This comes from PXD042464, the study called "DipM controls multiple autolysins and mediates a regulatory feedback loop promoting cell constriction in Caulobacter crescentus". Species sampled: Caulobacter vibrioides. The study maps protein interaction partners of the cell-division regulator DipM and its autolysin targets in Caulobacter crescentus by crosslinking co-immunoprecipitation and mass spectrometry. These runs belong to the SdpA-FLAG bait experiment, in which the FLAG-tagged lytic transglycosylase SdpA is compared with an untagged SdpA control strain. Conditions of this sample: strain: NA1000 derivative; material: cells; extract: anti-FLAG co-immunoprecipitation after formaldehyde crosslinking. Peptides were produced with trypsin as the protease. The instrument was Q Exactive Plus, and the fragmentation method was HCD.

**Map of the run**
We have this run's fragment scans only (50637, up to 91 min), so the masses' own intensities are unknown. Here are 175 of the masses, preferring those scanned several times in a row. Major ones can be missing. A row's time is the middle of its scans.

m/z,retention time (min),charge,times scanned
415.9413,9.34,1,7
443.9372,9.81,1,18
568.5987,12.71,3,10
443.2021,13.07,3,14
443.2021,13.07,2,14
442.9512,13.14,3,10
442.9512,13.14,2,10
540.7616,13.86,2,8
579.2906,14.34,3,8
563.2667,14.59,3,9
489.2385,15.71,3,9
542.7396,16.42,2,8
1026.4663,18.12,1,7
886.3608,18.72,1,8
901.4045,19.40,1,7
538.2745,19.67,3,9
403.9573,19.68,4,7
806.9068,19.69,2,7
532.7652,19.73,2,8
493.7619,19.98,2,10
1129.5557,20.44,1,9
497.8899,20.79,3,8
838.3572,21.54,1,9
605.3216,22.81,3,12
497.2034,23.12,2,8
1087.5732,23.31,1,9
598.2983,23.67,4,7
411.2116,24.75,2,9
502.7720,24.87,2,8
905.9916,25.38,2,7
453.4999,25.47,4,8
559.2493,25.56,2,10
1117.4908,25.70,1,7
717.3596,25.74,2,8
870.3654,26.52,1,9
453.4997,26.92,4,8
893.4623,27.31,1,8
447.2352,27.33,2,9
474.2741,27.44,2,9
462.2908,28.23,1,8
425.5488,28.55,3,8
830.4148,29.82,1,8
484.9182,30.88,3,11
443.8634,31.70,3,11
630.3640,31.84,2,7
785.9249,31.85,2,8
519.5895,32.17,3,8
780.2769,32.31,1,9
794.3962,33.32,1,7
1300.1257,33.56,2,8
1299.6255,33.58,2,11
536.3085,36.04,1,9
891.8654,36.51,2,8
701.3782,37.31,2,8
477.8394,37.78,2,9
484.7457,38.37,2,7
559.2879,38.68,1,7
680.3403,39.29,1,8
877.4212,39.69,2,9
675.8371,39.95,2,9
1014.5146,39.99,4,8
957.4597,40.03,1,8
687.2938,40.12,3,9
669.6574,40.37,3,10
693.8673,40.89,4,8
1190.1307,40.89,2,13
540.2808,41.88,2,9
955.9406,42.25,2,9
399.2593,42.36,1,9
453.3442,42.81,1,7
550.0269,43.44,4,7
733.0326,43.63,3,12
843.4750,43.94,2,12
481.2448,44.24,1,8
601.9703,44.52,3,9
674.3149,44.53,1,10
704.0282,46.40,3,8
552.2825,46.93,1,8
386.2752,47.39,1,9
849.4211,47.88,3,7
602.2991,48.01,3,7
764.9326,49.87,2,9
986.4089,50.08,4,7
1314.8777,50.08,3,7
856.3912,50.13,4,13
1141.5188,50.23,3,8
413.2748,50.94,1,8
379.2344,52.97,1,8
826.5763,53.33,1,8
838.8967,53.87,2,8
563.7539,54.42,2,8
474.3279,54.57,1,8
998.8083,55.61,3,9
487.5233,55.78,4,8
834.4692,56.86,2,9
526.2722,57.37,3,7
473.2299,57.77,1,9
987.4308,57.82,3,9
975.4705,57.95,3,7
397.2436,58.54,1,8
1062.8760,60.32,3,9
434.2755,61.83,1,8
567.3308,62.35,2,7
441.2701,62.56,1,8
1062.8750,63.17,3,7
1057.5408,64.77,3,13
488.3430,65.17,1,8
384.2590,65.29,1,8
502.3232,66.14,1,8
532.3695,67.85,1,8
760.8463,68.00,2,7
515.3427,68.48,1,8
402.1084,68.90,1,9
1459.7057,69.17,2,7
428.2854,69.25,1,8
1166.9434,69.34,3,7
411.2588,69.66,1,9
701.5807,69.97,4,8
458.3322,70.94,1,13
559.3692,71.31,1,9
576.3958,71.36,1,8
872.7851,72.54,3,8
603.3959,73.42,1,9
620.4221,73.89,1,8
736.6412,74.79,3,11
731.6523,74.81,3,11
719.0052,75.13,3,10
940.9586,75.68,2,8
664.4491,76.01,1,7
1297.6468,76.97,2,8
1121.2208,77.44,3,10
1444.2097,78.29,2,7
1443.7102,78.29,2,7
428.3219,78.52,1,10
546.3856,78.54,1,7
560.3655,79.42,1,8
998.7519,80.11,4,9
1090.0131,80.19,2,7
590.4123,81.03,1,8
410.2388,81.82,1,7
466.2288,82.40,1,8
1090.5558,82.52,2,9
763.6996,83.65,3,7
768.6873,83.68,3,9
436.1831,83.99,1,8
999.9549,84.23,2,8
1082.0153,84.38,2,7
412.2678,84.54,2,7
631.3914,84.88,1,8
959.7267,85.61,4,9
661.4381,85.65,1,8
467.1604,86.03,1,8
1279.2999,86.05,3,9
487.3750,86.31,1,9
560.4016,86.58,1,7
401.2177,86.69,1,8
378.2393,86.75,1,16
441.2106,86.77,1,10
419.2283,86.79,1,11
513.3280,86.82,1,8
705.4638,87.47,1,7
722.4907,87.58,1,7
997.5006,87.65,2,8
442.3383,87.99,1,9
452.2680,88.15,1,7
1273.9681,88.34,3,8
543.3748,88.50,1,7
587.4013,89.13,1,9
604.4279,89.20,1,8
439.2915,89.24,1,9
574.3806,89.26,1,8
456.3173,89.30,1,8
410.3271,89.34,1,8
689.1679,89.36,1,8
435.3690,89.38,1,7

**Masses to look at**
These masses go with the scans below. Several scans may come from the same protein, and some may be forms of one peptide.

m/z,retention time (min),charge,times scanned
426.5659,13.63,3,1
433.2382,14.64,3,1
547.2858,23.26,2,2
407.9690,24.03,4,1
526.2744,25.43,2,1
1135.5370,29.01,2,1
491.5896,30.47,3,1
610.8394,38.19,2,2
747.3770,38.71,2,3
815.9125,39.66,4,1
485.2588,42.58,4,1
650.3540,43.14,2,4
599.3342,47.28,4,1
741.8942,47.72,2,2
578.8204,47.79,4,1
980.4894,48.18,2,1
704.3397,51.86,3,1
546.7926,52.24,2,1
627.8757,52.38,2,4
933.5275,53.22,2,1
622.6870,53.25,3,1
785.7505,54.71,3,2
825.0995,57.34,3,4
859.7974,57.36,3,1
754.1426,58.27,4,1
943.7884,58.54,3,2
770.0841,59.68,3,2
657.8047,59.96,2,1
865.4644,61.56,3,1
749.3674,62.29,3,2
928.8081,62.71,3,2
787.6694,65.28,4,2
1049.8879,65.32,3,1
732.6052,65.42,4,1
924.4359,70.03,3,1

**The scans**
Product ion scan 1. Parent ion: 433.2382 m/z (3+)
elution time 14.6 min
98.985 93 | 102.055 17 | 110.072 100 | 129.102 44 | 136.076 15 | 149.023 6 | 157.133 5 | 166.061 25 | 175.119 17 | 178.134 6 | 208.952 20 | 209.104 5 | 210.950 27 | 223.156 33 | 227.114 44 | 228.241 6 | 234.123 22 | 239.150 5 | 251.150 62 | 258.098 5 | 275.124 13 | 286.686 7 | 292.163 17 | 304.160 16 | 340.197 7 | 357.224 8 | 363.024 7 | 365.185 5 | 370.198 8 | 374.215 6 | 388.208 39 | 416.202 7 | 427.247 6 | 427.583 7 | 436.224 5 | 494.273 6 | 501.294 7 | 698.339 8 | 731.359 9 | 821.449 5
Proposed peptides:
  LHHLVDDKIHA: confident, 99%
Peak assignments: H immonium at 110.072; y2-H2O at 209.104; a2 at 223.156; y2 at 227.114; b2 at 251.150; int HH at 275.124; y5²⁺ at 292.163; y3 at 340.197; b3-H2O at 370.198; b3 at 388.208; int DKIH at 494.273; b4 at 501.294; y6 at 698.339

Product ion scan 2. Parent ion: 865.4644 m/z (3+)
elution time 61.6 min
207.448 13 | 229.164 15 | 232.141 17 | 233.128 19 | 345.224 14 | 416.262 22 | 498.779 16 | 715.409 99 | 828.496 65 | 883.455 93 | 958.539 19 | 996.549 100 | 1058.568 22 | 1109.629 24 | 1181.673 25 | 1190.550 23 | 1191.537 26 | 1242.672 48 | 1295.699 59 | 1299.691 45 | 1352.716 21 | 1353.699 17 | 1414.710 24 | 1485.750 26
Proposed peptides:
  VGDRIVAGDIIADGPSTELGELALGR: probable, 90%
Peak assignments: y2 at 232.141; y3 at 345.224; y4 at 416.262; b10²⁺ at 498.779; y7 at 715.409; y8 at 828.496; b9 at 883.455; b10 at 996.549; y10 at 1058.568; b11 at 1109.629; y12 at 1242.672; b13 at 1295.699; y13 at 1299.691; b14 at 1352.716; y14 at 1414.710; y15 at 1485.750

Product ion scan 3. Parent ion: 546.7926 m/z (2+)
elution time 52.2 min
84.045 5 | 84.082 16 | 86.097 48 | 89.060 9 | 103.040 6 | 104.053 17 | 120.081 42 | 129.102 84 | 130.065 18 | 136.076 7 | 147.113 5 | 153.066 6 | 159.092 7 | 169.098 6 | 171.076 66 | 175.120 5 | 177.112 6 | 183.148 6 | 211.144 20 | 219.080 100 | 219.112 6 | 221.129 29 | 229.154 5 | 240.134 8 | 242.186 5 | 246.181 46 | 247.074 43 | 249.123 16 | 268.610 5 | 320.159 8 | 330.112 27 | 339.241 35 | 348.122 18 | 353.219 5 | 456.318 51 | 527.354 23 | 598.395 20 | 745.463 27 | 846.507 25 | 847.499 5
Proposed peptides:
  DMTFAAPLKV: confident, 99%
Peak assignments: K-NH3 immonium at 84.082; L/I immonium at 86.097; M immonium at 104.053; F immonium at 120.081; int AP at 169.098; int PL-CO at 183.148; int PL at 211.144; a2 at 219.080; int FA at 219.112; int TF-CO at 221.129; y2-NH3 at 229.154; int AAP at 240.134; int LK at 242.186; y2 at 246.181; b2 at 247.074; int TF at 249.123; int TFA at 320.159; b3-H2O at 330.112; int PLK at 339.241; b3 at 348.122; int AAPL at 353.219; y4 at 456.318; y5 at 527.354; y6 at 598.395; y7 at 745.463; y8 at 846.507

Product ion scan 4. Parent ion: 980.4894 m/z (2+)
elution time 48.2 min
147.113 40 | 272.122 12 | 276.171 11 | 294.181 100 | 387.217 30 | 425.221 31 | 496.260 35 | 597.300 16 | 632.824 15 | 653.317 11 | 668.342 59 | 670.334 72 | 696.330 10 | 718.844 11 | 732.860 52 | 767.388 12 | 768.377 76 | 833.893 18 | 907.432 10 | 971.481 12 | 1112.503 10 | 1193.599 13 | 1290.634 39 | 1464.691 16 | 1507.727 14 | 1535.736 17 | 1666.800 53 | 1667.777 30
Proposed peptides:
  VMRPGEPPTVEAAEAMFK: confident, 99%
Peak assignments: y1 at 147.113; int EAA at 272.122; y2-H2O at 276.171; y2 at 294.181; b3 at 387.217; y3 at 425.221; y4 at 496.260; b11²⁺ at 597.300; b12²⁺ at 632.824; b6-NH3 at 653.317; b13²⁺ at 668.342; b6 at 670.334; y6 at 696.330; b14²⁺ at 732.860; b7 at 767.388; b15²⁺ at 768.377; b16²⁺ at 833.893; b17²⁺ at 907.432; precursor-H2O²⁺ at 971.481; b11 at 1193.599; y12 at 1290.634; b14 at 1464.691; b15 at 1535.736; b16 at 1666.800

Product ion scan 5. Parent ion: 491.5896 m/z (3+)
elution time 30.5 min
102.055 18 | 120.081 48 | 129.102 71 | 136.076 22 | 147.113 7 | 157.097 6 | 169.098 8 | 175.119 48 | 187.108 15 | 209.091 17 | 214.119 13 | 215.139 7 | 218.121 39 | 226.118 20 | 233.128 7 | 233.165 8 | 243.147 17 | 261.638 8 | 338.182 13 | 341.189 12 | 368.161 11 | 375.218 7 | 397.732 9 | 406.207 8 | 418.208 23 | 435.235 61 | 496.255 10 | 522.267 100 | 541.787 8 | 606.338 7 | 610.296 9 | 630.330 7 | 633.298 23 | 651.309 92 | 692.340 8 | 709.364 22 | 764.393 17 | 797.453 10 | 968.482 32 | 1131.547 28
Proposed peptides:
  VNKYGFIESPYR: confident, 99%
Peak assignments: E immonium at 102.055; F immonium at 120.081; Y immonium at 136.076; y1 at 175.119; b2 at 214.119; y3²⁺ at 218.121; int NK at 243.147; y4²⁺ at 261.638; y2 at 338.182; int YGF at 368.161; int NKY at 406.207; y3-NH3 at 418.208; y3 at 435.235; int KYGF at 496.255; y4 at 522.267; y10²⁺ at 630.330; y5-H2O at 633.298; y5 at 651.309; b6-NH3 at 692.340; b6 at 709.364; y6 at 764.393; y8 at 968.482; y9 at 1131.547

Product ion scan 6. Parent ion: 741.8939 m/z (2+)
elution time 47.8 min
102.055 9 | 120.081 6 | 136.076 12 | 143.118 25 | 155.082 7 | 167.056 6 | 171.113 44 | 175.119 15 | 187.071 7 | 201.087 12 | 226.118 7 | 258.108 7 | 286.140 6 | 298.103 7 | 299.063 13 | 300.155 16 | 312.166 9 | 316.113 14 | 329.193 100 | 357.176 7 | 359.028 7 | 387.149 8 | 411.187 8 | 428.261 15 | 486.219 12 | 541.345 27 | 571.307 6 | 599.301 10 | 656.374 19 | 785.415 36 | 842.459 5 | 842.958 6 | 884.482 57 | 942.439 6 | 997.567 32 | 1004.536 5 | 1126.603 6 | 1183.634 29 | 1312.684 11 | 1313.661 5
Proposed peptides:
  VAEGEIVEDLVPGR: confident, 99%
Peak assignments: E immonium at 102.055; a2 at 143.118; int PG at 155.082; b2 at 171.113; y1 at 175.119; int EG at 187.071; int AE at 201.087; int AEG at 258.108; int EGE-H2O at 298.103; b3 at 300.155; y3-NH3 at 312.166; int EGE at 316.113; y3 at 329.193; b4 at 357.176; int AEGE at 387.149; y4 at 428.261; b5 at 486.219; y5 at 541.345; a6 at 571.307; b6 at 599.301; y6 at 656.374; y7 at 785.415; y8 at 884.482; b9 at 942.439; y9 at 997.567; y10 at 1126.603; y11 at 1183.634; y12 at 1312.684

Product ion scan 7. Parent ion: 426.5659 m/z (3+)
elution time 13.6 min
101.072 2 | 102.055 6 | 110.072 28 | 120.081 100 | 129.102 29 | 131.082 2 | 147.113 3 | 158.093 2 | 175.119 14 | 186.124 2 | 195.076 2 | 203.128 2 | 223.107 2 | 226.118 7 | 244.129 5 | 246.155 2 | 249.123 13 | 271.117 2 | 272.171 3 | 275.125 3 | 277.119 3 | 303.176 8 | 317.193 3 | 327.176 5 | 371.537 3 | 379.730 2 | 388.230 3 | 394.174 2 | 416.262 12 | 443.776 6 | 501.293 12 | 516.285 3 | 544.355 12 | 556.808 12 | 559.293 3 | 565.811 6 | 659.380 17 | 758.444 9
Proposed peptides:
  FEDKVDKLQR: confident, 99%
Peak assignments: Q immonium at 101.072; E immonium at 102.055; F immonium at 120.081; y1-NH3 at 158.093; y1 at 175.119; int DK at 244.129; a2 at 249.123; b2 at 277.119; y2 at 303.176; y6²⁺ at 379.730; y3 at 416.262; y7²⁺ at 443.776; y8²⁺ at 501.293; y4 at 544.355; y9-H2O²⁺ at 556.808; y9²⁺ at 565.811; y5 at 659.380; y6 at 758.444

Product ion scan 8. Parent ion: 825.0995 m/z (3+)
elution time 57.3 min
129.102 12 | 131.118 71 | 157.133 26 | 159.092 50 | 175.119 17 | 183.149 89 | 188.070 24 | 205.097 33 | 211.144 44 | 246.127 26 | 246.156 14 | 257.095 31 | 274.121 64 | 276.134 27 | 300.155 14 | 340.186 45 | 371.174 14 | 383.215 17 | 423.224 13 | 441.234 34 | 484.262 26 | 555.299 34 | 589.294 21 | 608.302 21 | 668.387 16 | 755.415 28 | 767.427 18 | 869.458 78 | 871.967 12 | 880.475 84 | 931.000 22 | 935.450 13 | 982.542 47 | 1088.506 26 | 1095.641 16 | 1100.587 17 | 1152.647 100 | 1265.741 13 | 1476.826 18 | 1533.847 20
Proposed peptides:
  IC[Carbamidomethyl]PIETPEGPNIGLINSLATHAR: confident, 99%
Peak assignments: y1 at 175.119; int PI-CO at 183.149; int PI at 211.144; a2 at 246.127; y2 at 246.156; b2 at 274.121; int PIE at 340.186; b3 at 371.174; y3 at 383.215; int PIET at 441.234; b4 at 484.262; y5 at 555.299; int PEGPNI at 608.302; y6 at 668.387; y7 at 755.415; y15²⁺ at 767.427; y8 at 869.458; y17-NH3²⁺ at 871.967; y17²⁺ at 880.475; y18²⁺ at 931.000; y9 at 982.542; y21²⁺ at 1100.587; y11 at 1152.647; y12 at 1265.741; y14 at 1476.826; y15 at 1533.847

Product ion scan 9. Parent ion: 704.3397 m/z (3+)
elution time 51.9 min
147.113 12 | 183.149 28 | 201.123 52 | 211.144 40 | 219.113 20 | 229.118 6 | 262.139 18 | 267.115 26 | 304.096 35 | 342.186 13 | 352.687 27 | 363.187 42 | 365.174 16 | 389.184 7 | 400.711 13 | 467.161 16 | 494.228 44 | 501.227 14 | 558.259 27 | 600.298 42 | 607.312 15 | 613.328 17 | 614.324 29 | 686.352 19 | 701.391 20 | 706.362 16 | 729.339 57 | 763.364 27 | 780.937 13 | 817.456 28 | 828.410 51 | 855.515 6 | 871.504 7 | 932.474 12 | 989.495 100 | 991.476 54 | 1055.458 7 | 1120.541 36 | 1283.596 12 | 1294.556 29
Proposed peptides:
  DIKEQDVYMGDIPLMTDK: confident, 99%
Peak assignments: y1 at 147.113; int IP-CO at 183.149; a2 at 201.123; int IP at 211.144; b2 at 229.118; y2 at 262.139; int MGD at 304.096; int PLM at 342.186; y6²⁺ at 352.687; y3 at 363.187; b6²⁺ at 365.174; y7-NH3²⁺ at 400.711; int YMGD at 467.161; y4 at 494.228; int KEQD at 501.227; int PLMTD at 558.259; y5 at 607.312; b5 at 614.324; y6-H2O at 686.352; b6 at 729.339; y7 at 817.456; b7 at 828.410; y8 at 932.474; y9 at 989.495; b8 at 991.476; y10 at 1120.541; y11 at 1283.596; b11 at 1294.556

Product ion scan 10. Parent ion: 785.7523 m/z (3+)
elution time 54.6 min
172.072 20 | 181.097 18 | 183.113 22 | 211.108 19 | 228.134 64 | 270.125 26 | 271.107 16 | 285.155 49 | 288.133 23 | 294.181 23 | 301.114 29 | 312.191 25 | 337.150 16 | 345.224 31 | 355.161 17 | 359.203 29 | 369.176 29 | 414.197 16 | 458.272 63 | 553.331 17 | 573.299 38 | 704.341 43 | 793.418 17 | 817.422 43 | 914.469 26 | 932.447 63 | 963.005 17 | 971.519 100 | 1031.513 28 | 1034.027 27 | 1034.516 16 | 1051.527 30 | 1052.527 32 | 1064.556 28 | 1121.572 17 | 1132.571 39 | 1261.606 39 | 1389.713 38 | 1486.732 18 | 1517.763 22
Proposed peptides:
  INGEPTLLQKETVDLMDVSPR: probable, 90%
Peak assignments: int NG at 172.072; b2-NH3 at 211.108; b2 at 228.134; b3 at 285.155; int PTL-H2O at 294.181; int NGE at 301.114; int PTL at 312.191; y3 at 359.203; b4 at 414.197; y4 at 458.272; int PTLLQ at 553.331; y5 at 573.299; y6 at 704.341; y7 at 817.422; y16-NH3²⁺ at 914.469; y8 at 932.447; y17-NH3²⁺ at 963.005; y17²⁺ at 971.519; y9 at 1031.513; b19-NH3²⁺ at 1034.027; y19²⁺ at 1064.556; y20²⁺ at 1121.572; y10 at 1132.571; y11 at 1261.606; y12 at 1389.713; y13 at 1517.763

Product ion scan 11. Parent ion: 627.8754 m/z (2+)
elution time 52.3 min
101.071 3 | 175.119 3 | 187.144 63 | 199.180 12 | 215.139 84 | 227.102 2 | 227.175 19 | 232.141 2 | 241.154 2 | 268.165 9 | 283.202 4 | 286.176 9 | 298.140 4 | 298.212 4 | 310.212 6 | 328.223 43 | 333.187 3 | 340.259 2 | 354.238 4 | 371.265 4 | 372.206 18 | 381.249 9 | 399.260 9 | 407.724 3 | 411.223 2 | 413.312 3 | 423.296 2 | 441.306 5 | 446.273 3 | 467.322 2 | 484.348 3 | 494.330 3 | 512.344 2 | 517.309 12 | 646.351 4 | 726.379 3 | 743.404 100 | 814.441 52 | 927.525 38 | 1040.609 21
Proposed peptides:
  TLLLAPEALTGR: confident, 99%
Peak assignments: y1 at 175.119; a2 at 187.144; int LL-CO at 199.180; b2 at 215.139; int PE at 227.102; int LL at 227.175; y2 at 232.141; int ALT-H2O at 268.165; int ALT at 286.176; int APE at 298.140; int LLA at 298.212; b3-H2O at 310.212; b3 at 328.223; y3 at 333.187; int LLL at 340.259; y7²⁺ at 372.206; y8²⁺ at 407.724; int LAPE at 411.223; a4 at 413.312; b4-H2O at 423.296; b4 at 441.306; y4 at 446.273; a5 at 484.348; b5-H2O at 494.330; b5 at 512.344; y5 at 517.309; y6 at 646.351; y7-NH3 at 726.379; y7 at 743.404; y8 at 814.441; y9 at 927.525; y10 at 1040.609

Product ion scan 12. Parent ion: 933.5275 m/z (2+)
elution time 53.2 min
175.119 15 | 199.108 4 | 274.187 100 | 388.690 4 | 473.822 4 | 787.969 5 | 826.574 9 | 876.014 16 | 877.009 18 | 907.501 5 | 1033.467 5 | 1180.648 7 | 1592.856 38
Proposed peptides:
  DTSLRLPPGVAGTIVDVR: possible, 60%
  something unlisted: possible, 40%
Peak assignments: y1 at 175.119; y2 at 274.187; y17²⁺ at 876.014; b16 at 1592.856

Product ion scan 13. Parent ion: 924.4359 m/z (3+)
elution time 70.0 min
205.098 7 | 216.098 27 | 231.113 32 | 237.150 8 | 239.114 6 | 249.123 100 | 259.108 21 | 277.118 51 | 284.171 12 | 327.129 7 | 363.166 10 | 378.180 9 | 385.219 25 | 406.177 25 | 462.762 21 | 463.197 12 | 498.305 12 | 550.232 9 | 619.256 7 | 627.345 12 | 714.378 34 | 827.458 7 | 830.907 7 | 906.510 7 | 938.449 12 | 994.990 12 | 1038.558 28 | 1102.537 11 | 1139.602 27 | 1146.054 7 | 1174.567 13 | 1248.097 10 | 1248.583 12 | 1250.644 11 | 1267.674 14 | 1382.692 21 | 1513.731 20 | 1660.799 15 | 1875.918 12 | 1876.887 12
Proposed peptides:
  EFFGSSQLSQFMDQTNPLSEITHK: confident, 99%
Peak assignments: int FG at 205.098; int SQ at 216.098; int TH at 239.114; a2 at 249.123; b2-H2O at 259.108; b2 at 277.118; y2 at 284.171; int SQF at 363.166; y3 at 385.219; b3-H2O at 406.177; y8²⁺ at 462.762; b4-H2O at 463.197; y4 at 498.305; b5-H2O at 550.232; y5 at 627.345; y6 at 714.378; y7 at 827.458; y14²⁺ at 830.907; y8-H2O at 906.510; y16²⁺ at 938.449; y17²⁺ at 994.990; y9 at 1038.558; y19²⁺ at 1102.537; y10 at 1139.602; y20²⁺ at 1146.054; y21²⁺ at 1174.567; y22²⁺ at 1248.097; y11-NH3 at 1250.644; y11 at 1267.674; y12 at 1382.692; y13 at 1513.731; y14 at 1660.799

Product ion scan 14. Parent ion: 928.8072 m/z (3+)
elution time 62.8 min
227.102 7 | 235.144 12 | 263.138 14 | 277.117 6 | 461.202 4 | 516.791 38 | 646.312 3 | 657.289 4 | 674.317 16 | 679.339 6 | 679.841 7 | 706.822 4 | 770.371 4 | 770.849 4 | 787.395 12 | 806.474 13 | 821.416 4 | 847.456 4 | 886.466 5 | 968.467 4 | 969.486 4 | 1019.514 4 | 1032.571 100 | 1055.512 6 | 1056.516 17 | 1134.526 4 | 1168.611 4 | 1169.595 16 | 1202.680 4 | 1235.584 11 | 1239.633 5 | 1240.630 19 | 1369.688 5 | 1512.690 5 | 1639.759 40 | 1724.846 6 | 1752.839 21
Proposed peptides:
  VYESIVRGDDTFEAGIPESFNVLVK: probable, 90%
Peak assignments: int PE at 227.102; a2 at 235.144; b2 at 263.138; int FE at 277.117; b4-H2O at 461.202; y9²⁺ at 516.791; int PESFNV at 674.317; y7 at 806.474; b7 at 847.456; b8-H2O at 886.466; y18²⁺ at 969.486; b9 at 1019.514; y9 at 1032.571; b10 at 1134.526; y11 at 1202.680; b11 at 1235.584; b15 at 1639.759; a16 at 1724.846; b16 at 1752.839

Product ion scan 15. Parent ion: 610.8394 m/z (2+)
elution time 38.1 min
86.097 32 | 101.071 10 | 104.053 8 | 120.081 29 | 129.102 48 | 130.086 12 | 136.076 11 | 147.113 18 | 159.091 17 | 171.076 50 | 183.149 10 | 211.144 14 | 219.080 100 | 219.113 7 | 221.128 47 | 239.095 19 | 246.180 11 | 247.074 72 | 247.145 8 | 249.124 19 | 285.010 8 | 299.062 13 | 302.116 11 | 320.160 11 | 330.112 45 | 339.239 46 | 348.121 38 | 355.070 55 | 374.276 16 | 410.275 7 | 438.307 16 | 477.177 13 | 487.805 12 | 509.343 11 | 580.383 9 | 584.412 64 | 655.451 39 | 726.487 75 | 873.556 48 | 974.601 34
Relative to scan 3, this peptide measures about 128.09 Da heavier. Recurring here: scan 3's b2 and b3. Shifted by that mass: scan 3's y2 to 374.276 (y3 here), y4 to 584.412 (y5 here), y5 to 655.451 (y6 here), y6 to 726.487 (y7 here), y7 to 873.556 (y8 here).
Proposed peptides:
  DMTFAAPLKVK: confident, 99%
Peak assignments: L/I immonium at 86.097; M immonium at 104.053; F immonium at 120.081; y1-H2O at 129.102; y1-NH3 at 130.086; y1 at 147.113; int PL-CO at 183.149; int PL at 211.144; a2 at 219.080; int FA at 219.113; int TF-CO at 221.128; y2 at 246.180; b2 at 247.074; int TF at 249.124; int TFA at 320.160; b3-H2O at 330.112; int PLK at 339.239; b3 at 348.121; y3 at 374.276; int APLK at 410.275; int PLKV at 438.307; b4-H2O at 477.177; y9²⁺ at 487.805; y5 at 584.412; y6 at 655.451; y7 at 726.487; y8 at 873.556; y9 at 974.601

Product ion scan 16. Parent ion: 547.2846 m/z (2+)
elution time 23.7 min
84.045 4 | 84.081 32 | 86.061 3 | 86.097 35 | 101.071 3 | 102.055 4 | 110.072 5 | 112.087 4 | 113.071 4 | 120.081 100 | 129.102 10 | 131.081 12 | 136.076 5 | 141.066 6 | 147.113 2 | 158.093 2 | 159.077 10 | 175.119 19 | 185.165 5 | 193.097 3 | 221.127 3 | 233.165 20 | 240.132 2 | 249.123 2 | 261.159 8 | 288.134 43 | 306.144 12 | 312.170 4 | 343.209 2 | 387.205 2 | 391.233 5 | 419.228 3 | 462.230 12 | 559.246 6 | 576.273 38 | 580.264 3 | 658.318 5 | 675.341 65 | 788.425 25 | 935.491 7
Proposed peptides:
  GTFIVNGTER: confident, 99%
Peak assignments: E-H2O immonium at 84.045; L/I immonium at 86.097; E immonium at 102.055; R-NH3 immonium at 112.087; F immonium at 120.081; a2 at 131.081; b2-H2O at 141.066; y1-NH3 at 158.093; b2 at 159.077; y1 at 175.119; int TF-CO at 221.127; int FI-CO at 233.165; int TF at 249.123; int FI at 261.159; b3-H2O at 288.134; b3 at 306.144; a4 at 391.233; b4 at 419.228; y4 at 462.230; y5-NH3 at 559.246; y5 at 576.273; y6-NH3 at 658.318; y6 at 675.341; y7 at 788.425; y8 at 935.491

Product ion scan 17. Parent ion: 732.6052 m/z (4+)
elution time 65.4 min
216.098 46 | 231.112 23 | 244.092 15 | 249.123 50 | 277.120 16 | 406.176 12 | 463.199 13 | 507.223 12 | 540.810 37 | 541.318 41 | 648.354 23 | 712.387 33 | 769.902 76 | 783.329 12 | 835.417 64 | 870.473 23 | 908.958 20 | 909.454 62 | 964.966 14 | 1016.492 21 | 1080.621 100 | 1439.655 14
Compared with scan 13, this peptide measures about 156.11 Da heavier. Recurring here: that scan's b2. Shifted by that mass, divided by the ion's charge: scan 13's y3 to 541.318 (y4 here), y6 to 870.473 (y7 here), y8²⁺ to 540.810 (y9²⁺ here), y14²⁺ to 908.958 (y15²⁺ here), y16²⁺ to 1016.492 (y17²⁺ here).
Proposed peptides:
  EFFGSSQLSQFMDQTNPLSEITHKR: probable, 90%
Peak assignments: int SQ at 216.098; int DQ at 244.092; a2 at 249.123; b2 at 277.120; b3-H2O at 406.176; b4-H2O at 463.199; y9²⁺ at 540.810; y4 at 541.318; y11²⁺ at 648.354; y12²⁺ at 712.387; y13²⁺ at 769.902; b7 at 783.329; y14²⁺ at 835.417; y7 at 870.473; y15²⁺ at 908.958; y17²⁺ at 1016.492; y9 at 1080.621

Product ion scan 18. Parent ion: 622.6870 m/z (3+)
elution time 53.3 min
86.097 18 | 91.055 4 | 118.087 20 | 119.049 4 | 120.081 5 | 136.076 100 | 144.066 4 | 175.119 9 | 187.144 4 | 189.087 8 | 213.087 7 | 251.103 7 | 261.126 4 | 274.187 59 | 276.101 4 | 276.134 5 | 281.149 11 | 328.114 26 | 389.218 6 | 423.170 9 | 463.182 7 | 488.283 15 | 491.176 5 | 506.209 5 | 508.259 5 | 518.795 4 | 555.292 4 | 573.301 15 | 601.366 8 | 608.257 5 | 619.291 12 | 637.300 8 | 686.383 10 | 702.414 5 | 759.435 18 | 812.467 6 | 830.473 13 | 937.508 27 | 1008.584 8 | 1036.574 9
Proposed peptides:
  DTSLRLPPGVAGTIVDVR: confident, 99%
Peak assignments: L/I immonium at 86.097; y1 at 175.119; a2 at 189.087; y2 at 274.187; y3 at 389.218; y4 at 488.283; b10²⁺ at 518.795; b5-H2O at 555.292; b5 at 573.301; y5 at 601.366; b6 at 686.383; y6 at 702.414; y7 at 759.435; y8-H2O at 812.467; y8 at 830.473; b9 at 937.508; a10 at 1008.584; b10 at 1036.574

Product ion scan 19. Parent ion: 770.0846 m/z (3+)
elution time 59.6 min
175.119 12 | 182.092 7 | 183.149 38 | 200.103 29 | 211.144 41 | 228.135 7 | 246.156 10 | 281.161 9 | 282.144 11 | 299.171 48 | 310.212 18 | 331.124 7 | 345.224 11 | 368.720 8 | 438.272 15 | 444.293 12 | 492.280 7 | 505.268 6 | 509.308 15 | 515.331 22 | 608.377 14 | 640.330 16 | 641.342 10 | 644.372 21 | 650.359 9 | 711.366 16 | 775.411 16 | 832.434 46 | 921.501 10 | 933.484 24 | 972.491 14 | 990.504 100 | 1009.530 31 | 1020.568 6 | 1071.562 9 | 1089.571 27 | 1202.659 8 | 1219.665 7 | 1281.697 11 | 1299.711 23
Proposed peptides:
  QAVPLVQSDAPLVGTGMEAVVAR: confident, 99%
Peak assignments: y1 at 175.119; b2-H2O at 182.092; int PL-CO at 183.149; b2 at 200.103; int PL at 211.144; int VQ at 228.135; y2 at 246.156; b3-H2O at 281.161; b3-NH3 at 282.144; b3 at 299.171; int VPL at 310.212; int QSD at 331.124; y3 at 345.224; int PLVQ at 438.272; y4 at 444.293; b5-NH3 at 492.280; b5 at 509.308; y5 at 515.331; b6 at 608.377; int PLVQSD at 640.330; y6 at 644.372; y13²⁺ at 650.359; y7 at 775.411; y8 at 832.434; y9 at 933.484; y10-H2O at 972.491; y10 at 990.504; b10 at 1009.530; y11-H2O at 1071.562; y11 at 1089.571; y12 at 1202.659; b12 at 1219.665; y13-H2O at 1281.697; y13 at 1299.711

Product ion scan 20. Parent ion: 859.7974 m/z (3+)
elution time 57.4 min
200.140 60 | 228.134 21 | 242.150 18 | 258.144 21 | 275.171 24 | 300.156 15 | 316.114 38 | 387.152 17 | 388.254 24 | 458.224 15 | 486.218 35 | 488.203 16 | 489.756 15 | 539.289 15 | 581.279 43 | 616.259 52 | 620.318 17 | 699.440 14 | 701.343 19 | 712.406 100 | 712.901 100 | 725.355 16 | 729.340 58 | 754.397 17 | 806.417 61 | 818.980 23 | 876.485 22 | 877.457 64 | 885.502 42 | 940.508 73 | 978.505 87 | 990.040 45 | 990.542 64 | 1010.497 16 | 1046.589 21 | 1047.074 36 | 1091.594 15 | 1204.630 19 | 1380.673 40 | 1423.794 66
Relative to scan 6, the neutral mass is about 1094.60 Da heavier. Recurring here: that scan's b3 and b5. Shifted by that mass: scan 6's y3 to 1423.794 (y13 here).
Proposed peptides:
  VAEGEIVEDLVPGRIN[Deamidated]GEPTLLQK: probable, 85%
  something unlisted: unlikely, 15%
Peak assignments: y2-NH3 at 258.144; y2 at 275.171; b3 at 300.156; int EGE at 316.114; int AEGE at 387.152; y3 at 388.254; a5 at 458.224; b5 at 486.218; y6 at 699.440; y13²⁺ at 712.406; y13²⁺+i at 712.901; y8 at 885.502; y17²⁺ at 940.508; y18²⁺ at 990.040; y18²⁺+i at 990.542; y19²⁺ at 1046.589; y13 at 1423.794

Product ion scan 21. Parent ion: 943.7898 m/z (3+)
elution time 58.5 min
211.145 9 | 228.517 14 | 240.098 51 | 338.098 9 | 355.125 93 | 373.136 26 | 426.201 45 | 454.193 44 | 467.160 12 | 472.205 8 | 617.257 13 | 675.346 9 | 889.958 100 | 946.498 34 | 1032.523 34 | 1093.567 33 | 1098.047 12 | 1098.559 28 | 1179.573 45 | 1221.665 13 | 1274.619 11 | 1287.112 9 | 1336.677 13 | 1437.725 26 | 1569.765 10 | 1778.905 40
Proposed peptides:
  EQDVYMGDIPLMTDKGTFIVNGTER: probable, 90%
Peak assignments: int IP at 211.145; b2-H2O at 240.098; b3-H2O at 355.125; b3 at 373.136; b4-H2O at 454.193; int YMGD at 467.160; b4 at 472.205; b5-H2O at 617.257; y6 at 675.346; y16²⁺ at 889.958; y17²⁺ at 946.498; y19²⁺ at 1032.523; y10 at 1093.567; y20²⁺ at 1098.047; y21²⁺ at 1179.573; y11 at 1221.665; y12 at 1336.677; y13 at 1437.725; y16 at 1778.905

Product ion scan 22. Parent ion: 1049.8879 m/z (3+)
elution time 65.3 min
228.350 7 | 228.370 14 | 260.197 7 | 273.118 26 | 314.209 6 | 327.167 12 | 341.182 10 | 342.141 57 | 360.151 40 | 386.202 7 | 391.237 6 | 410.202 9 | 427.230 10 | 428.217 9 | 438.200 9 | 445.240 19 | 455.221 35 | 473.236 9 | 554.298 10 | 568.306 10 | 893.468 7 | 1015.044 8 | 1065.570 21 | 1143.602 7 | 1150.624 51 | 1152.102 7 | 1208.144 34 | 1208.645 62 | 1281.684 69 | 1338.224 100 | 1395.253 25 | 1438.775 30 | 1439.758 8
Proposed peptides:
  SGQSILFDGLTGEQFKRPVTVGYIYMLK: probable, 90%
Peak assignments: y2 at 260.197; b3 at 273.118; int SIL at 314.209; b4-H2O at 342.141; b4 at 360.151; int GQSI at 386.202; y3 at 391.237; a5 at 445.240; b5-H2O at 455.221; b5 at 473.236; y4 at 554.298; b6-H2O at 568.306; y17²⁺ at 1015.044; y18²⁺ at 1065.570; y20²⁺ at 1150.624; y21²⁺ at 1208.144; y21²⁺+i at 1208.645; y22²⁺ at 1281.684; y23²⁺ at 1338.224

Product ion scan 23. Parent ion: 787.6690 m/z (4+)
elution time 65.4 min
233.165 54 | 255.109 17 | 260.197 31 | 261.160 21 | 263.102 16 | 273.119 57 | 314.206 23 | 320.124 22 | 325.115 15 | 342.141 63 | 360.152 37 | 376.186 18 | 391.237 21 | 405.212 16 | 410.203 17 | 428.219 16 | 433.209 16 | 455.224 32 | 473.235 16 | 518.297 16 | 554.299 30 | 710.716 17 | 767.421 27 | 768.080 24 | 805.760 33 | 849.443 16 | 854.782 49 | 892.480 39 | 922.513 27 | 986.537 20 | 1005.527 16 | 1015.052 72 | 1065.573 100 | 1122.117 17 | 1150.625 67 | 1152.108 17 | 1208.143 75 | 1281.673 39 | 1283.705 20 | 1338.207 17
The same neutral mass as scan 22, in a different charge state and at about the same time. Recurring here: that scan's y3, y4, y17²⁺, y18²⁺, y20²⁺, y21²⁺, y22²⁺ and y23²⁺.
Proposed peptides:
  SGQSILFDGLTGEQFKRPVTVGYIYMLK: confident, 99%
Peak assignments: int LF-CO at 233.165; b3-H2O at 255.109; y2 at 260.197; int LF at 261.160; int FD at 263.102; b3 at 273.119; int SIL at 314.206; int FDG at 320.124; b4-H2O at 342.141; b4 at 360.152; int LFD at 376.186; y3 at 391.237; int LFDG at 433.209; b5-H2O at 455.224; b5 at 473.235; y4 at 554.299; y18³⁺ at 710.716; y20³⁺ at 767.421; y21³⁺ at 805.760; y22³⁺ at 854.782; y23³⁺ at 892.480; y8 at 986.537; y17²⁺ at 1015.052; y18²⁺ at 1065.573; y19²⁺ at 1122.117; y20²⁺ at 1150.625; y21²⁺ at 1208.143; y22²⁺ at 1281.673; y11 at 1283.705; y23²⁺ at 1338.207

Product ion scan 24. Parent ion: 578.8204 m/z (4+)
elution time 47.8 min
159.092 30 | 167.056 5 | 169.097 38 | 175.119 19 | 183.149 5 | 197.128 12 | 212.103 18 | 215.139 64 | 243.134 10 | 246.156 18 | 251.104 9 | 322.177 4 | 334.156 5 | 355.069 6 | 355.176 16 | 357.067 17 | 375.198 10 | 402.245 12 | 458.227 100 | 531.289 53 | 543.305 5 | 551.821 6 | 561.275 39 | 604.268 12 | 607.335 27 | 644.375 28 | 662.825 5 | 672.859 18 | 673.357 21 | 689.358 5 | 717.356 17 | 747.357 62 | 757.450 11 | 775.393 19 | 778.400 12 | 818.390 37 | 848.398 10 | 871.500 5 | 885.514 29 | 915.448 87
Proposed peptides:
  KSFGRIPEAVQMPNLIEVQR: probable, 90%
Peak assignments: y1 at 175.119; y3 at 402.245; y4 at 531.289; b10²⁺ at 543.305; b11²⁺ at 607.335; y5 at 644.375; b12²⁺ at 672.859; b12²⁺+i at 673.357; y6 at 757.450; b14²⁺ at 778.400; y7 at 871.500
Likely also present: EIPAWWEAR/2 at m/z 579.29, with b2 at 243.134; y2 at 246.156; y3 at 375.198; y4 at 561.275; y5 at 747.357; y6 at 818.390; y7 at 915.448

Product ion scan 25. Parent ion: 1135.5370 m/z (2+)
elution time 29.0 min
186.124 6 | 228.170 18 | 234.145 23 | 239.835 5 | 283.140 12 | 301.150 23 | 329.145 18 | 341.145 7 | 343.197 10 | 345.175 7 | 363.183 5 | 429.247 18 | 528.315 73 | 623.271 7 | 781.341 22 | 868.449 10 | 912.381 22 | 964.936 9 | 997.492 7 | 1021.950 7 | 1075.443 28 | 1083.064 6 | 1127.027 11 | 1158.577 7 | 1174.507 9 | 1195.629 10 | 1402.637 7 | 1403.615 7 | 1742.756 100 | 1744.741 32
Proposed peptides:
  VKDGKPQDEVVYMSAMEESK: confident, 99%
Peak assignments: int GK at 186.124; b2 at 228.170; y2 at 234.145; int KDG at 301.150; int PQD at 341.145; b3 at 343.197; y3-H2O at 345.175; y3 at 363.183; int KDGK at 429.247; b5 at 528.315; y5 at 623.271; y7 at 781.341; b8 at 868.449; y8 at 912.381; b9 at 997.492; y18²⁺ at 1021.950; y9 at 1075.443; precursor-NH3²⁺ at 1127.027; y10 at 1174.507; b11 at 1195.629; y15 at 1742.756

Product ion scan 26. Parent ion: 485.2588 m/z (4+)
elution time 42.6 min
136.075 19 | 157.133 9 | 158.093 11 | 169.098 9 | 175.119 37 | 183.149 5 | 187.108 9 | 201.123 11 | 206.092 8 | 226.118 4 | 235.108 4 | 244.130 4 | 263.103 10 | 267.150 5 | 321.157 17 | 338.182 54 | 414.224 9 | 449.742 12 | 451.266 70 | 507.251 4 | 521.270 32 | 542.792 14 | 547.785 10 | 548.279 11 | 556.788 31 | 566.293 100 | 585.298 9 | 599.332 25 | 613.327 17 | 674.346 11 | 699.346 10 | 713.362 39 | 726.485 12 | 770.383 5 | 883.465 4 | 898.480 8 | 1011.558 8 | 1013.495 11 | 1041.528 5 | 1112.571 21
Proposed peptides:
  VDKNAIREDALFDIYR: probable, 90%
Peak assignments: Y immonium at 136.075; y1-NH3 at 158.093; y1 at 175.119; a2 at 187.108; int FD-CO at 235.108; int DK at 244.130; int FD at 263.103; y2-NH3 at 321.157; y2 at 338.182; y3 at 451.266; b9²⁺ at 521.270; b10-H2O²⁺ at 547.785; y4-H2O at 548.279; b10²⁺ at 556.788; y4 at 566.293; b11²⁺ at 613.327; y5 at 713.362; b9 at 1041.528; b10 at 1112.571

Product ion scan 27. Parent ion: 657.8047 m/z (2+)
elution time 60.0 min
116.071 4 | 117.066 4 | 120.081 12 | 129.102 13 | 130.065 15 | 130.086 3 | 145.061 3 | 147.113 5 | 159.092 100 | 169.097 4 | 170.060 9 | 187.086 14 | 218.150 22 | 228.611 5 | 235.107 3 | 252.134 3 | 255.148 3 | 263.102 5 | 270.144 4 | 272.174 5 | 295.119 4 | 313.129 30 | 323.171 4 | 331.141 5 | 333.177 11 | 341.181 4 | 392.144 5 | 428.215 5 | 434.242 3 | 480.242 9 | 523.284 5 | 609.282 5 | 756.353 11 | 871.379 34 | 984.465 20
Proposed peptides:
  GSWLDFEFDAK: confident, 99%
Peak assignments: a2 at 117.066; F immonium at 120.081; y1-H2O at 129.102; y1-NH3 at 130.086; b2 at 145.061; y1 at 147.113; W immonium at 159.092; y2 at 218.150; int DF-CO at 235.107; int DF at 263.102; b3-H2O at 313.129; b3 at 331.141; y3 at 333.177; int DFE at 392.144; y4 at 480.242; y5 at 609.282; y6 at 756.353; y7 at 871.379; y8 at 984.465

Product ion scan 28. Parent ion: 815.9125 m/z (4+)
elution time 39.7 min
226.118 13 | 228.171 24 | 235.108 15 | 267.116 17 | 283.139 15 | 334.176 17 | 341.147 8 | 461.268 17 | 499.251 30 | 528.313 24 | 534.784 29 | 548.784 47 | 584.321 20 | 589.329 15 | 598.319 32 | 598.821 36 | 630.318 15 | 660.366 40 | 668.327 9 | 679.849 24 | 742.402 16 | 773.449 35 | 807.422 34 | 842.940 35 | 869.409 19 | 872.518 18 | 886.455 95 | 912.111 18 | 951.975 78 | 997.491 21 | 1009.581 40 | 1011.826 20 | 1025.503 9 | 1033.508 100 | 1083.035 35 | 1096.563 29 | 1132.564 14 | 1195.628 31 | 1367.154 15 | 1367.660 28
Relative to scan 25, this peptide measures about 990.56 Da heavier. Recurring here: that scan's b2, b5, b9 and b11.
Proposed peptides:
  VKDGKPQDEVVYMSAMEESKHVIAQSNIK: confident, 99%
Peak assignments: int PQ at 226.118; b2 at 228.171; int PQD at 341.147; y4 at 461.268; b9²⁺ at 499.251; b5 at 528.313; b10²⁺ at 548.784; y5 at 589.329; b11²⁺ at 598.319; b11²⁺+i at 598.821; y6 at 660.366; int PQDEVV at 668.327; b12²⁺ at 679.849; y7 at 773.449; y14²⁺ at 807.422; y15²⁺ at 842.940; y8 at 872.518; y16²⁺ at 886.455; y17²⁺ at 951.975; b9 at 997.491; y9 at 1009.581; y27³⁺ at 1011.826; y18²⁺ at 1033.508; y19²⁺ at 1083.035; b10 at 1096.563; y20²⁺ at 1132.564; b11 at 1195.628; y24²⁺ at 1367.154; y24²⁺+i at 1367.660

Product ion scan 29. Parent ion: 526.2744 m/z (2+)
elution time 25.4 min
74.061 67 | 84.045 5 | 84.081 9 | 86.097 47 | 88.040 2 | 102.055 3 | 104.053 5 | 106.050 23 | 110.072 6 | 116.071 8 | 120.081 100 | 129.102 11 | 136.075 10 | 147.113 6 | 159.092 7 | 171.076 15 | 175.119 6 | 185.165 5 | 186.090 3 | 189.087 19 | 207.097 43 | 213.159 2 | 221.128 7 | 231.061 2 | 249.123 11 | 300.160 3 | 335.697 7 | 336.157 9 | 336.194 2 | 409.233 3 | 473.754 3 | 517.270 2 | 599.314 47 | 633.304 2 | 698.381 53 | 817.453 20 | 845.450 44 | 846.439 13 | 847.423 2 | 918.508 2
Proposed peptides:
  IVRDDVFTS: confident, 99%
Peak assignments: T immonium at 74.061; L/I immonium at 86.097; y1-H2O at 88.040; y1 at 106.050; F immonium at 120.081; a2 at 185.165; y2-H2O at 189.087; y2 at 207.097; b2 at 213.159; int FT-CO at 221.128; int DD at 231.061; int FT at 249.123; b5²⁺ at 300.160; y3-H2O at 336.157; b8²⁺ at 473.754; precursor-H2O²⁺ at 517.270; b5 at 599.314; b6 at 698.381; a7 at 817.453; b7 at 845.450

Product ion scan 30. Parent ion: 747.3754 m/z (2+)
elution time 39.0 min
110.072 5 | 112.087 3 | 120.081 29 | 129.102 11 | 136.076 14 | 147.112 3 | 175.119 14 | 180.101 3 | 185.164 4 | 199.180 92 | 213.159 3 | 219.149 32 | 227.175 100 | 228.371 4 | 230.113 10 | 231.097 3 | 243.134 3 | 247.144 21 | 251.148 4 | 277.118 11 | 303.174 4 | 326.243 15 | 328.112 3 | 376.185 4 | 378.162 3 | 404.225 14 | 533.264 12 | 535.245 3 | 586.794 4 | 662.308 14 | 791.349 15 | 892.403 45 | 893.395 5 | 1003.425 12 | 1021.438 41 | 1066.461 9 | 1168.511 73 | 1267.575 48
Proposed peptides:
  LIVFETEEETGAR: confident, 99%
Peak assignments: R-NH3 immonium at 112.087; F immonium at 120.081; y1 at 175.119; int IV-CO at 185.164; a2 at 199.180; int IV at 213.159; int VF-CO at 219.149; b2 at 227.175; int TGA at 230.113; int ET at 231.097; int VF at 247.144; int FE at 277.118; y3 at 303.174; b3 at 326.243; int VFE at 376.185; int FET at 378.162; y4 at 404.225; y5 at 533.264; y6 at 662.308; y7 at 791.349; y8 at 892.403; y9-H2O at 1003.425; y9 at 1021.438; y10 at 1168.511; y11 at 1267.575

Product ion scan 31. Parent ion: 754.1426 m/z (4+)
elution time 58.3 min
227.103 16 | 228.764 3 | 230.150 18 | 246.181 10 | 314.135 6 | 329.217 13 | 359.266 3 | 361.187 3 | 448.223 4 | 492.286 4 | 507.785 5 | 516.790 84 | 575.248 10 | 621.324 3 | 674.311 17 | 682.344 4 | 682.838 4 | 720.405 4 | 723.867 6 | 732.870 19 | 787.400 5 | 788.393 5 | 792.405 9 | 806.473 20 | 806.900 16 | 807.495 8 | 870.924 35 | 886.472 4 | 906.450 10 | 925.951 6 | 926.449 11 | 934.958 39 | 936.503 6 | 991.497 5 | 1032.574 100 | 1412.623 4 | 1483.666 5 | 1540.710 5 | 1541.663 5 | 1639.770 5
Relative to scan 14, the neutral mass is about 229.14 Da heavier. The peaks in common include scan 14's y7, y9 and y9²⁺. Moved by the same mass: scan 14's b2 to 492.286 (b4 here).
Proposed peptides:
  TKVYESIVRGDDTFEAGIPESFNVLVK: confident, 99%
Peak assignments: int PE at 227.103; b2 at 230.150; y2 at 246.181; int PES at 314.135; b3 at 329.217; y3 at 359.266; int FNV at 361.187; b4 at 492.286; y9-H2O²⁺ at 507.785; y9²⁺ at 516.790; int PESFN at 575.248; b5 at 621.324; int PESFNV at 674.311; b12²⁺ at 682.344; b13-H2O²⁺ at 723.867; b13²⁺ at 732.870; y7 at 806.473; b15²⁺ at 870.924; b16²⁺ at 906.450; b17-H2O²⁺ at 925.951; b17-NH3²⁺ at 926.449; b17²⁺ at 934.958; b18²⁺ at 991.497; y9 at 1032.574

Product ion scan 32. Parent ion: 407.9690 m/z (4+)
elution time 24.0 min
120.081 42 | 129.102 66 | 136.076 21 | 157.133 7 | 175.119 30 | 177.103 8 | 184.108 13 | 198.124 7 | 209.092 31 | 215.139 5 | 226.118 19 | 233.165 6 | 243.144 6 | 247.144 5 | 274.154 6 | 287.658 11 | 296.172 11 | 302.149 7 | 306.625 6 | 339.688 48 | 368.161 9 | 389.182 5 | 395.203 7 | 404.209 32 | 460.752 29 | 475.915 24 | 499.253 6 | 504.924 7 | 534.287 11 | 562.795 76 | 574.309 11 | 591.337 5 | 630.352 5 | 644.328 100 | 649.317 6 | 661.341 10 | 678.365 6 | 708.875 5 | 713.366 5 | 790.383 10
Compared with scan 5, this peptide measures about 156.10 Da heavier. The peaks in common include that scan's y1. Moved by the same mass, divided by the ion's charge: that scan's y3 to 591.337 (y4 here), y3²⁺ to 296.172 (y4²⁺ here), y4 to 678.365 (y5 here), y4²⁺ to 339.688 (y5²⁺ here).
Proposed peptides:
  VNKYGFIESPYRR: confident, 99%
Peak assignments: F immonium at 120.081; Y immonium at 136.076; y1 at 175.119; int NK at 243.144; y4-NH3²⁺ at 287.658; y4²⁺ at 296.172; y5²⁺ at 339.688; int YGF at 368.161; y6-H2O²⁺ at 395.203; y6²⁺ at 404.209; y7²⁺ at 460.752; y8²⁺ at 534.287; y9²⁺ at 562.795; y4-NH3 at 574.309; y4 at 591.337; y10²⁺ at 644.328; y5-NH3 at 661.341; y5 at 678.365; y6-NH3 at 790.383

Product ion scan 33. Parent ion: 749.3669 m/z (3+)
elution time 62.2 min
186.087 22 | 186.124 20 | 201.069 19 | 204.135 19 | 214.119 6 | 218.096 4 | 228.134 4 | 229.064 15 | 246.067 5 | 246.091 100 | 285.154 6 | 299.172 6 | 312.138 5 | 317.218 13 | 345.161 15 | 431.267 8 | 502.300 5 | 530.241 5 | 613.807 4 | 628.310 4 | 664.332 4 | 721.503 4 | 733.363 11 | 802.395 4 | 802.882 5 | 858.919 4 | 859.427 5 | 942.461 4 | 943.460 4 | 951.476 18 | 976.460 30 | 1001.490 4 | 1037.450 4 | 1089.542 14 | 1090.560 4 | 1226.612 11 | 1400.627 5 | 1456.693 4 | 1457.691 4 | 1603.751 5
Proposed peptides:
  MNVGQIFETHLGWAC[Carbamidomethyl]ANLGK: confident, 99%
Peak assignments: int GQ at 186.087; y2-H2O at 186.124; y2 at 204.135; int NV at 214.119; a2 at 218.096; int NL at 228.134; b2-NH3 at 229.064; b2 at 246.091; int VGQ at 285.154; int GQI at 299.172; y3 at 317.218; b3 at 345.161; y4 at 431.267; y5 at 502.300; b5 at 530.241; y11²⁺ at 613.807; b12²⁺ at 664.332; y7 at 733.363; y14²⁺ at 802.395; y15²⁺ at 858.919; y15²⁺+i at 859.427; y17-H2O²⁺ at 942.461; y17²⁺ at 951.476; y9 at 976.460; y10 at 1089.542; y11 at 1226.612; y13 at 1456.693; y13+i at 1457.691; y14 at 1603.751

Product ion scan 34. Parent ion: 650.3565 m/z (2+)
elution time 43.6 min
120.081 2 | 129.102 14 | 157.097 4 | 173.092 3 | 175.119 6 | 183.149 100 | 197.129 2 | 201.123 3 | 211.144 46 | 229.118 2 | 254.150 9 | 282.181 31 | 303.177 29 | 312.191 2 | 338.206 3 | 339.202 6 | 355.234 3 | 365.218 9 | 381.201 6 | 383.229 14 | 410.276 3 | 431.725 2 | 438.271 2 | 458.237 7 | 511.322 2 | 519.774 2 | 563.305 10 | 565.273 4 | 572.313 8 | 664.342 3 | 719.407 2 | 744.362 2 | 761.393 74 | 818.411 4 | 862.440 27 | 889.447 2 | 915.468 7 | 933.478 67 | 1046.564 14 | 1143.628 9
Proposed peptides:
  GVPIATPVFDGAR: confident, 99%
Peak assignments: F immonium at 120.081; a2 at 129.102; b2 at 157.097; int AT at 173.092; y1 at 175.119; int PI-CO at 183.149; int VP at 197.129; int PI at 211.144; b3 at 254.150; int PIA at 282.181; y3 at 303.177; y7²⁺ at 381.201; int PIAT at 383.229; a5 at 410.276; y8²⁺ at 431.725; b5 at 438.271; y9-H2O²⁺ at 458.237; y11-H2O²⁺ at 563.305; y5 at 565.273; y11²⁺ at 572.313; y6 at 664.342; y7-NH3 at 744.362; y7 at 761.393; y8 at 862.440; y9-H2O at 915.468; y9 at 933.478; y10 at 1046.564

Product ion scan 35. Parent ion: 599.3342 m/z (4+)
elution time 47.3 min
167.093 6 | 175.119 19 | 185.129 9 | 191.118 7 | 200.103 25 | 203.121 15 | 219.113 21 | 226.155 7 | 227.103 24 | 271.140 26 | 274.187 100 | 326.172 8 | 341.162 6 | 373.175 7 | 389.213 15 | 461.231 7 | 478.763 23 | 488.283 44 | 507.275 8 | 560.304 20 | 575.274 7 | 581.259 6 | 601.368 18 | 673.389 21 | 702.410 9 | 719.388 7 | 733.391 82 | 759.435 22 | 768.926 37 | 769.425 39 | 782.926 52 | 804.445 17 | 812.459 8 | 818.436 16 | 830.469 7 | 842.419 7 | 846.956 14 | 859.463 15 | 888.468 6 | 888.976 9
Against scan 18, this peptide measures about 528.27 Da heavier. Recurring here: that scan's y1, y2, y3, y4, y5, y6, y7 and y8. Shifted by that mass, divided by the ion's charge: that scan's b10²⁺ to 782.926 (b15²⁺ here).
Proposed peptides:
  ASDVRDTSLRLPPGVAGTIVDVR: probable, 90%
Peak assignments: y1 at 175.119; y2 at 274.187; b4 at 373.175; y3 at 389.213; y4 at 488.283; y5 at 601.368; y6 at 702.410; b14²⁺ at 733.391; y7 at 759.435; b15²⁺ at 782.926; y8-H2O at 812.459; b16²⁺ at 818.436; y8 at 830.469; b17²⁺ at 846.956; b18-H2O²⁺ at 888.468; b18-H2O²⁺+i at 888.976

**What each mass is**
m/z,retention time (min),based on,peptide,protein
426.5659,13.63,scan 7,FEDKVDKLQR,rpoB
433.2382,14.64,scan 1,LHHLVDDKIHA,rpoB
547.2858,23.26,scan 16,GTFIVNGTER,rpoB
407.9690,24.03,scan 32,VNKYGFIESPYRR,rpoB
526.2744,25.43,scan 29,IVRDDVFTS,rpoB
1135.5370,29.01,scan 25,VKDGKPQDEVVYMSAMEESK,rpoB
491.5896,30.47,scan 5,VNKYGFIESPYR,rpoB
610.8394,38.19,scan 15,DMTFAAPLKVK,rpoB
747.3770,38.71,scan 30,LIVFETEEETGAR,rpoB
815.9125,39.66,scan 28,VKDGKPQDEVVYMSAMEESKHVIAQSNIK,rpoB
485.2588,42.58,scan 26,VDKNAIREDALFDIYR,rpoB
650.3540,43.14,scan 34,GVPIATPVFDGAR,rpoB
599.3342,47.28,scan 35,ASDVRDTSLRLPPGVAGTIVDVR,rpoB
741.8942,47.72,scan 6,VAEGEIVEDLVPGR,rpoB
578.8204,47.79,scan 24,KSFGRIPEAVQMPNLIEVQR,rpoB
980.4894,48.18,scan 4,VMRPGEPPTVEAAEAMFK,rpoB
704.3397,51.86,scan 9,DIKEQDVYMGDIPLMTDK,rpoB
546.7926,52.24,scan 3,DMTFAAPLKV,rpoB
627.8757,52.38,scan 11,TLLLAPEALTGR,rpoB
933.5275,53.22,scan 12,DTSLRLPPGVAGTIVDVR (uncertain),"rpoB, if the peptide is right"
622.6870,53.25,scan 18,DTSLRLPPGVAGTIVDVR,rpoB
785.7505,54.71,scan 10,INGEPTLLQKETVDLMDVSPR,rpoB
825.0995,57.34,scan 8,IC[Carbamidomethyl]PIETPEGPNIGLINSLATHAR,rpoB
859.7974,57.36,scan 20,VAEGEIVEDLVPGRIN[Deamidated]GEPTLLQK,rpoB
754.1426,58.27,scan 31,TKVYESIVRGDDTFEAGIPESFNVLVK,rpoB
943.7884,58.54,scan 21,EQDVYMGDIPLMTDKGTFIVNGTER,rpoB
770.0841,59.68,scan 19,QAVPLVQSDAPLVGTGMEAVVAR,rpoB
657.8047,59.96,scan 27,GSWLDFEFDAK,rpoB
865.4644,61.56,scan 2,VGDRIVAGDIIADGPSTELGELALGR,rpoB
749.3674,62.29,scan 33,MNVGQIFETHLGWAC[Carbamidomethyl]ANLGK,rpoB
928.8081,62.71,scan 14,VYESIVRGDDTFEAGIPESFNVLVK,rpoB
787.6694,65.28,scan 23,SGQSILFDGLTGEQFKRPVTVGYIYMLK,rpoB
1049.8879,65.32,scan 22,SGQSILFDGLTGEQFKRPVTVGYIYMLK,rpoB
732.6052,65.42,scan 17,EFFGSSQLSQFMDQTNPLSEITHKR,rpoB
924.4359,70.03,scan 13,EFFGSSQLSQFMDQTNPLSEITHK,rpoB

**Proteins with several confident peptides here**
- Scans 1, 2, 3, 4, 5, 6, 7, 8, 9, 10, 11, 13, 14, 15, 16, 17, 18, 19, 20, 21, 22, 23, 24, 25, 26, 27, 28, 29, 30, 31, 32, 33, 34 and 35: 33 peptides of DNA-directed RNA polymerase subunit beta (rpoB, B8GZW7). These scans cover residues 13-32, 93-103, 106-118, 122-149, 187-197, 292-303, 361-394, 512-536, 566-665, 695-717, 779-804, 828-836, 916-938, 1047-1056, 1125-1144, 1193-1205, 1221-1259 and 1316-1342 of its 1356 residues. Scan 12 may belong here too.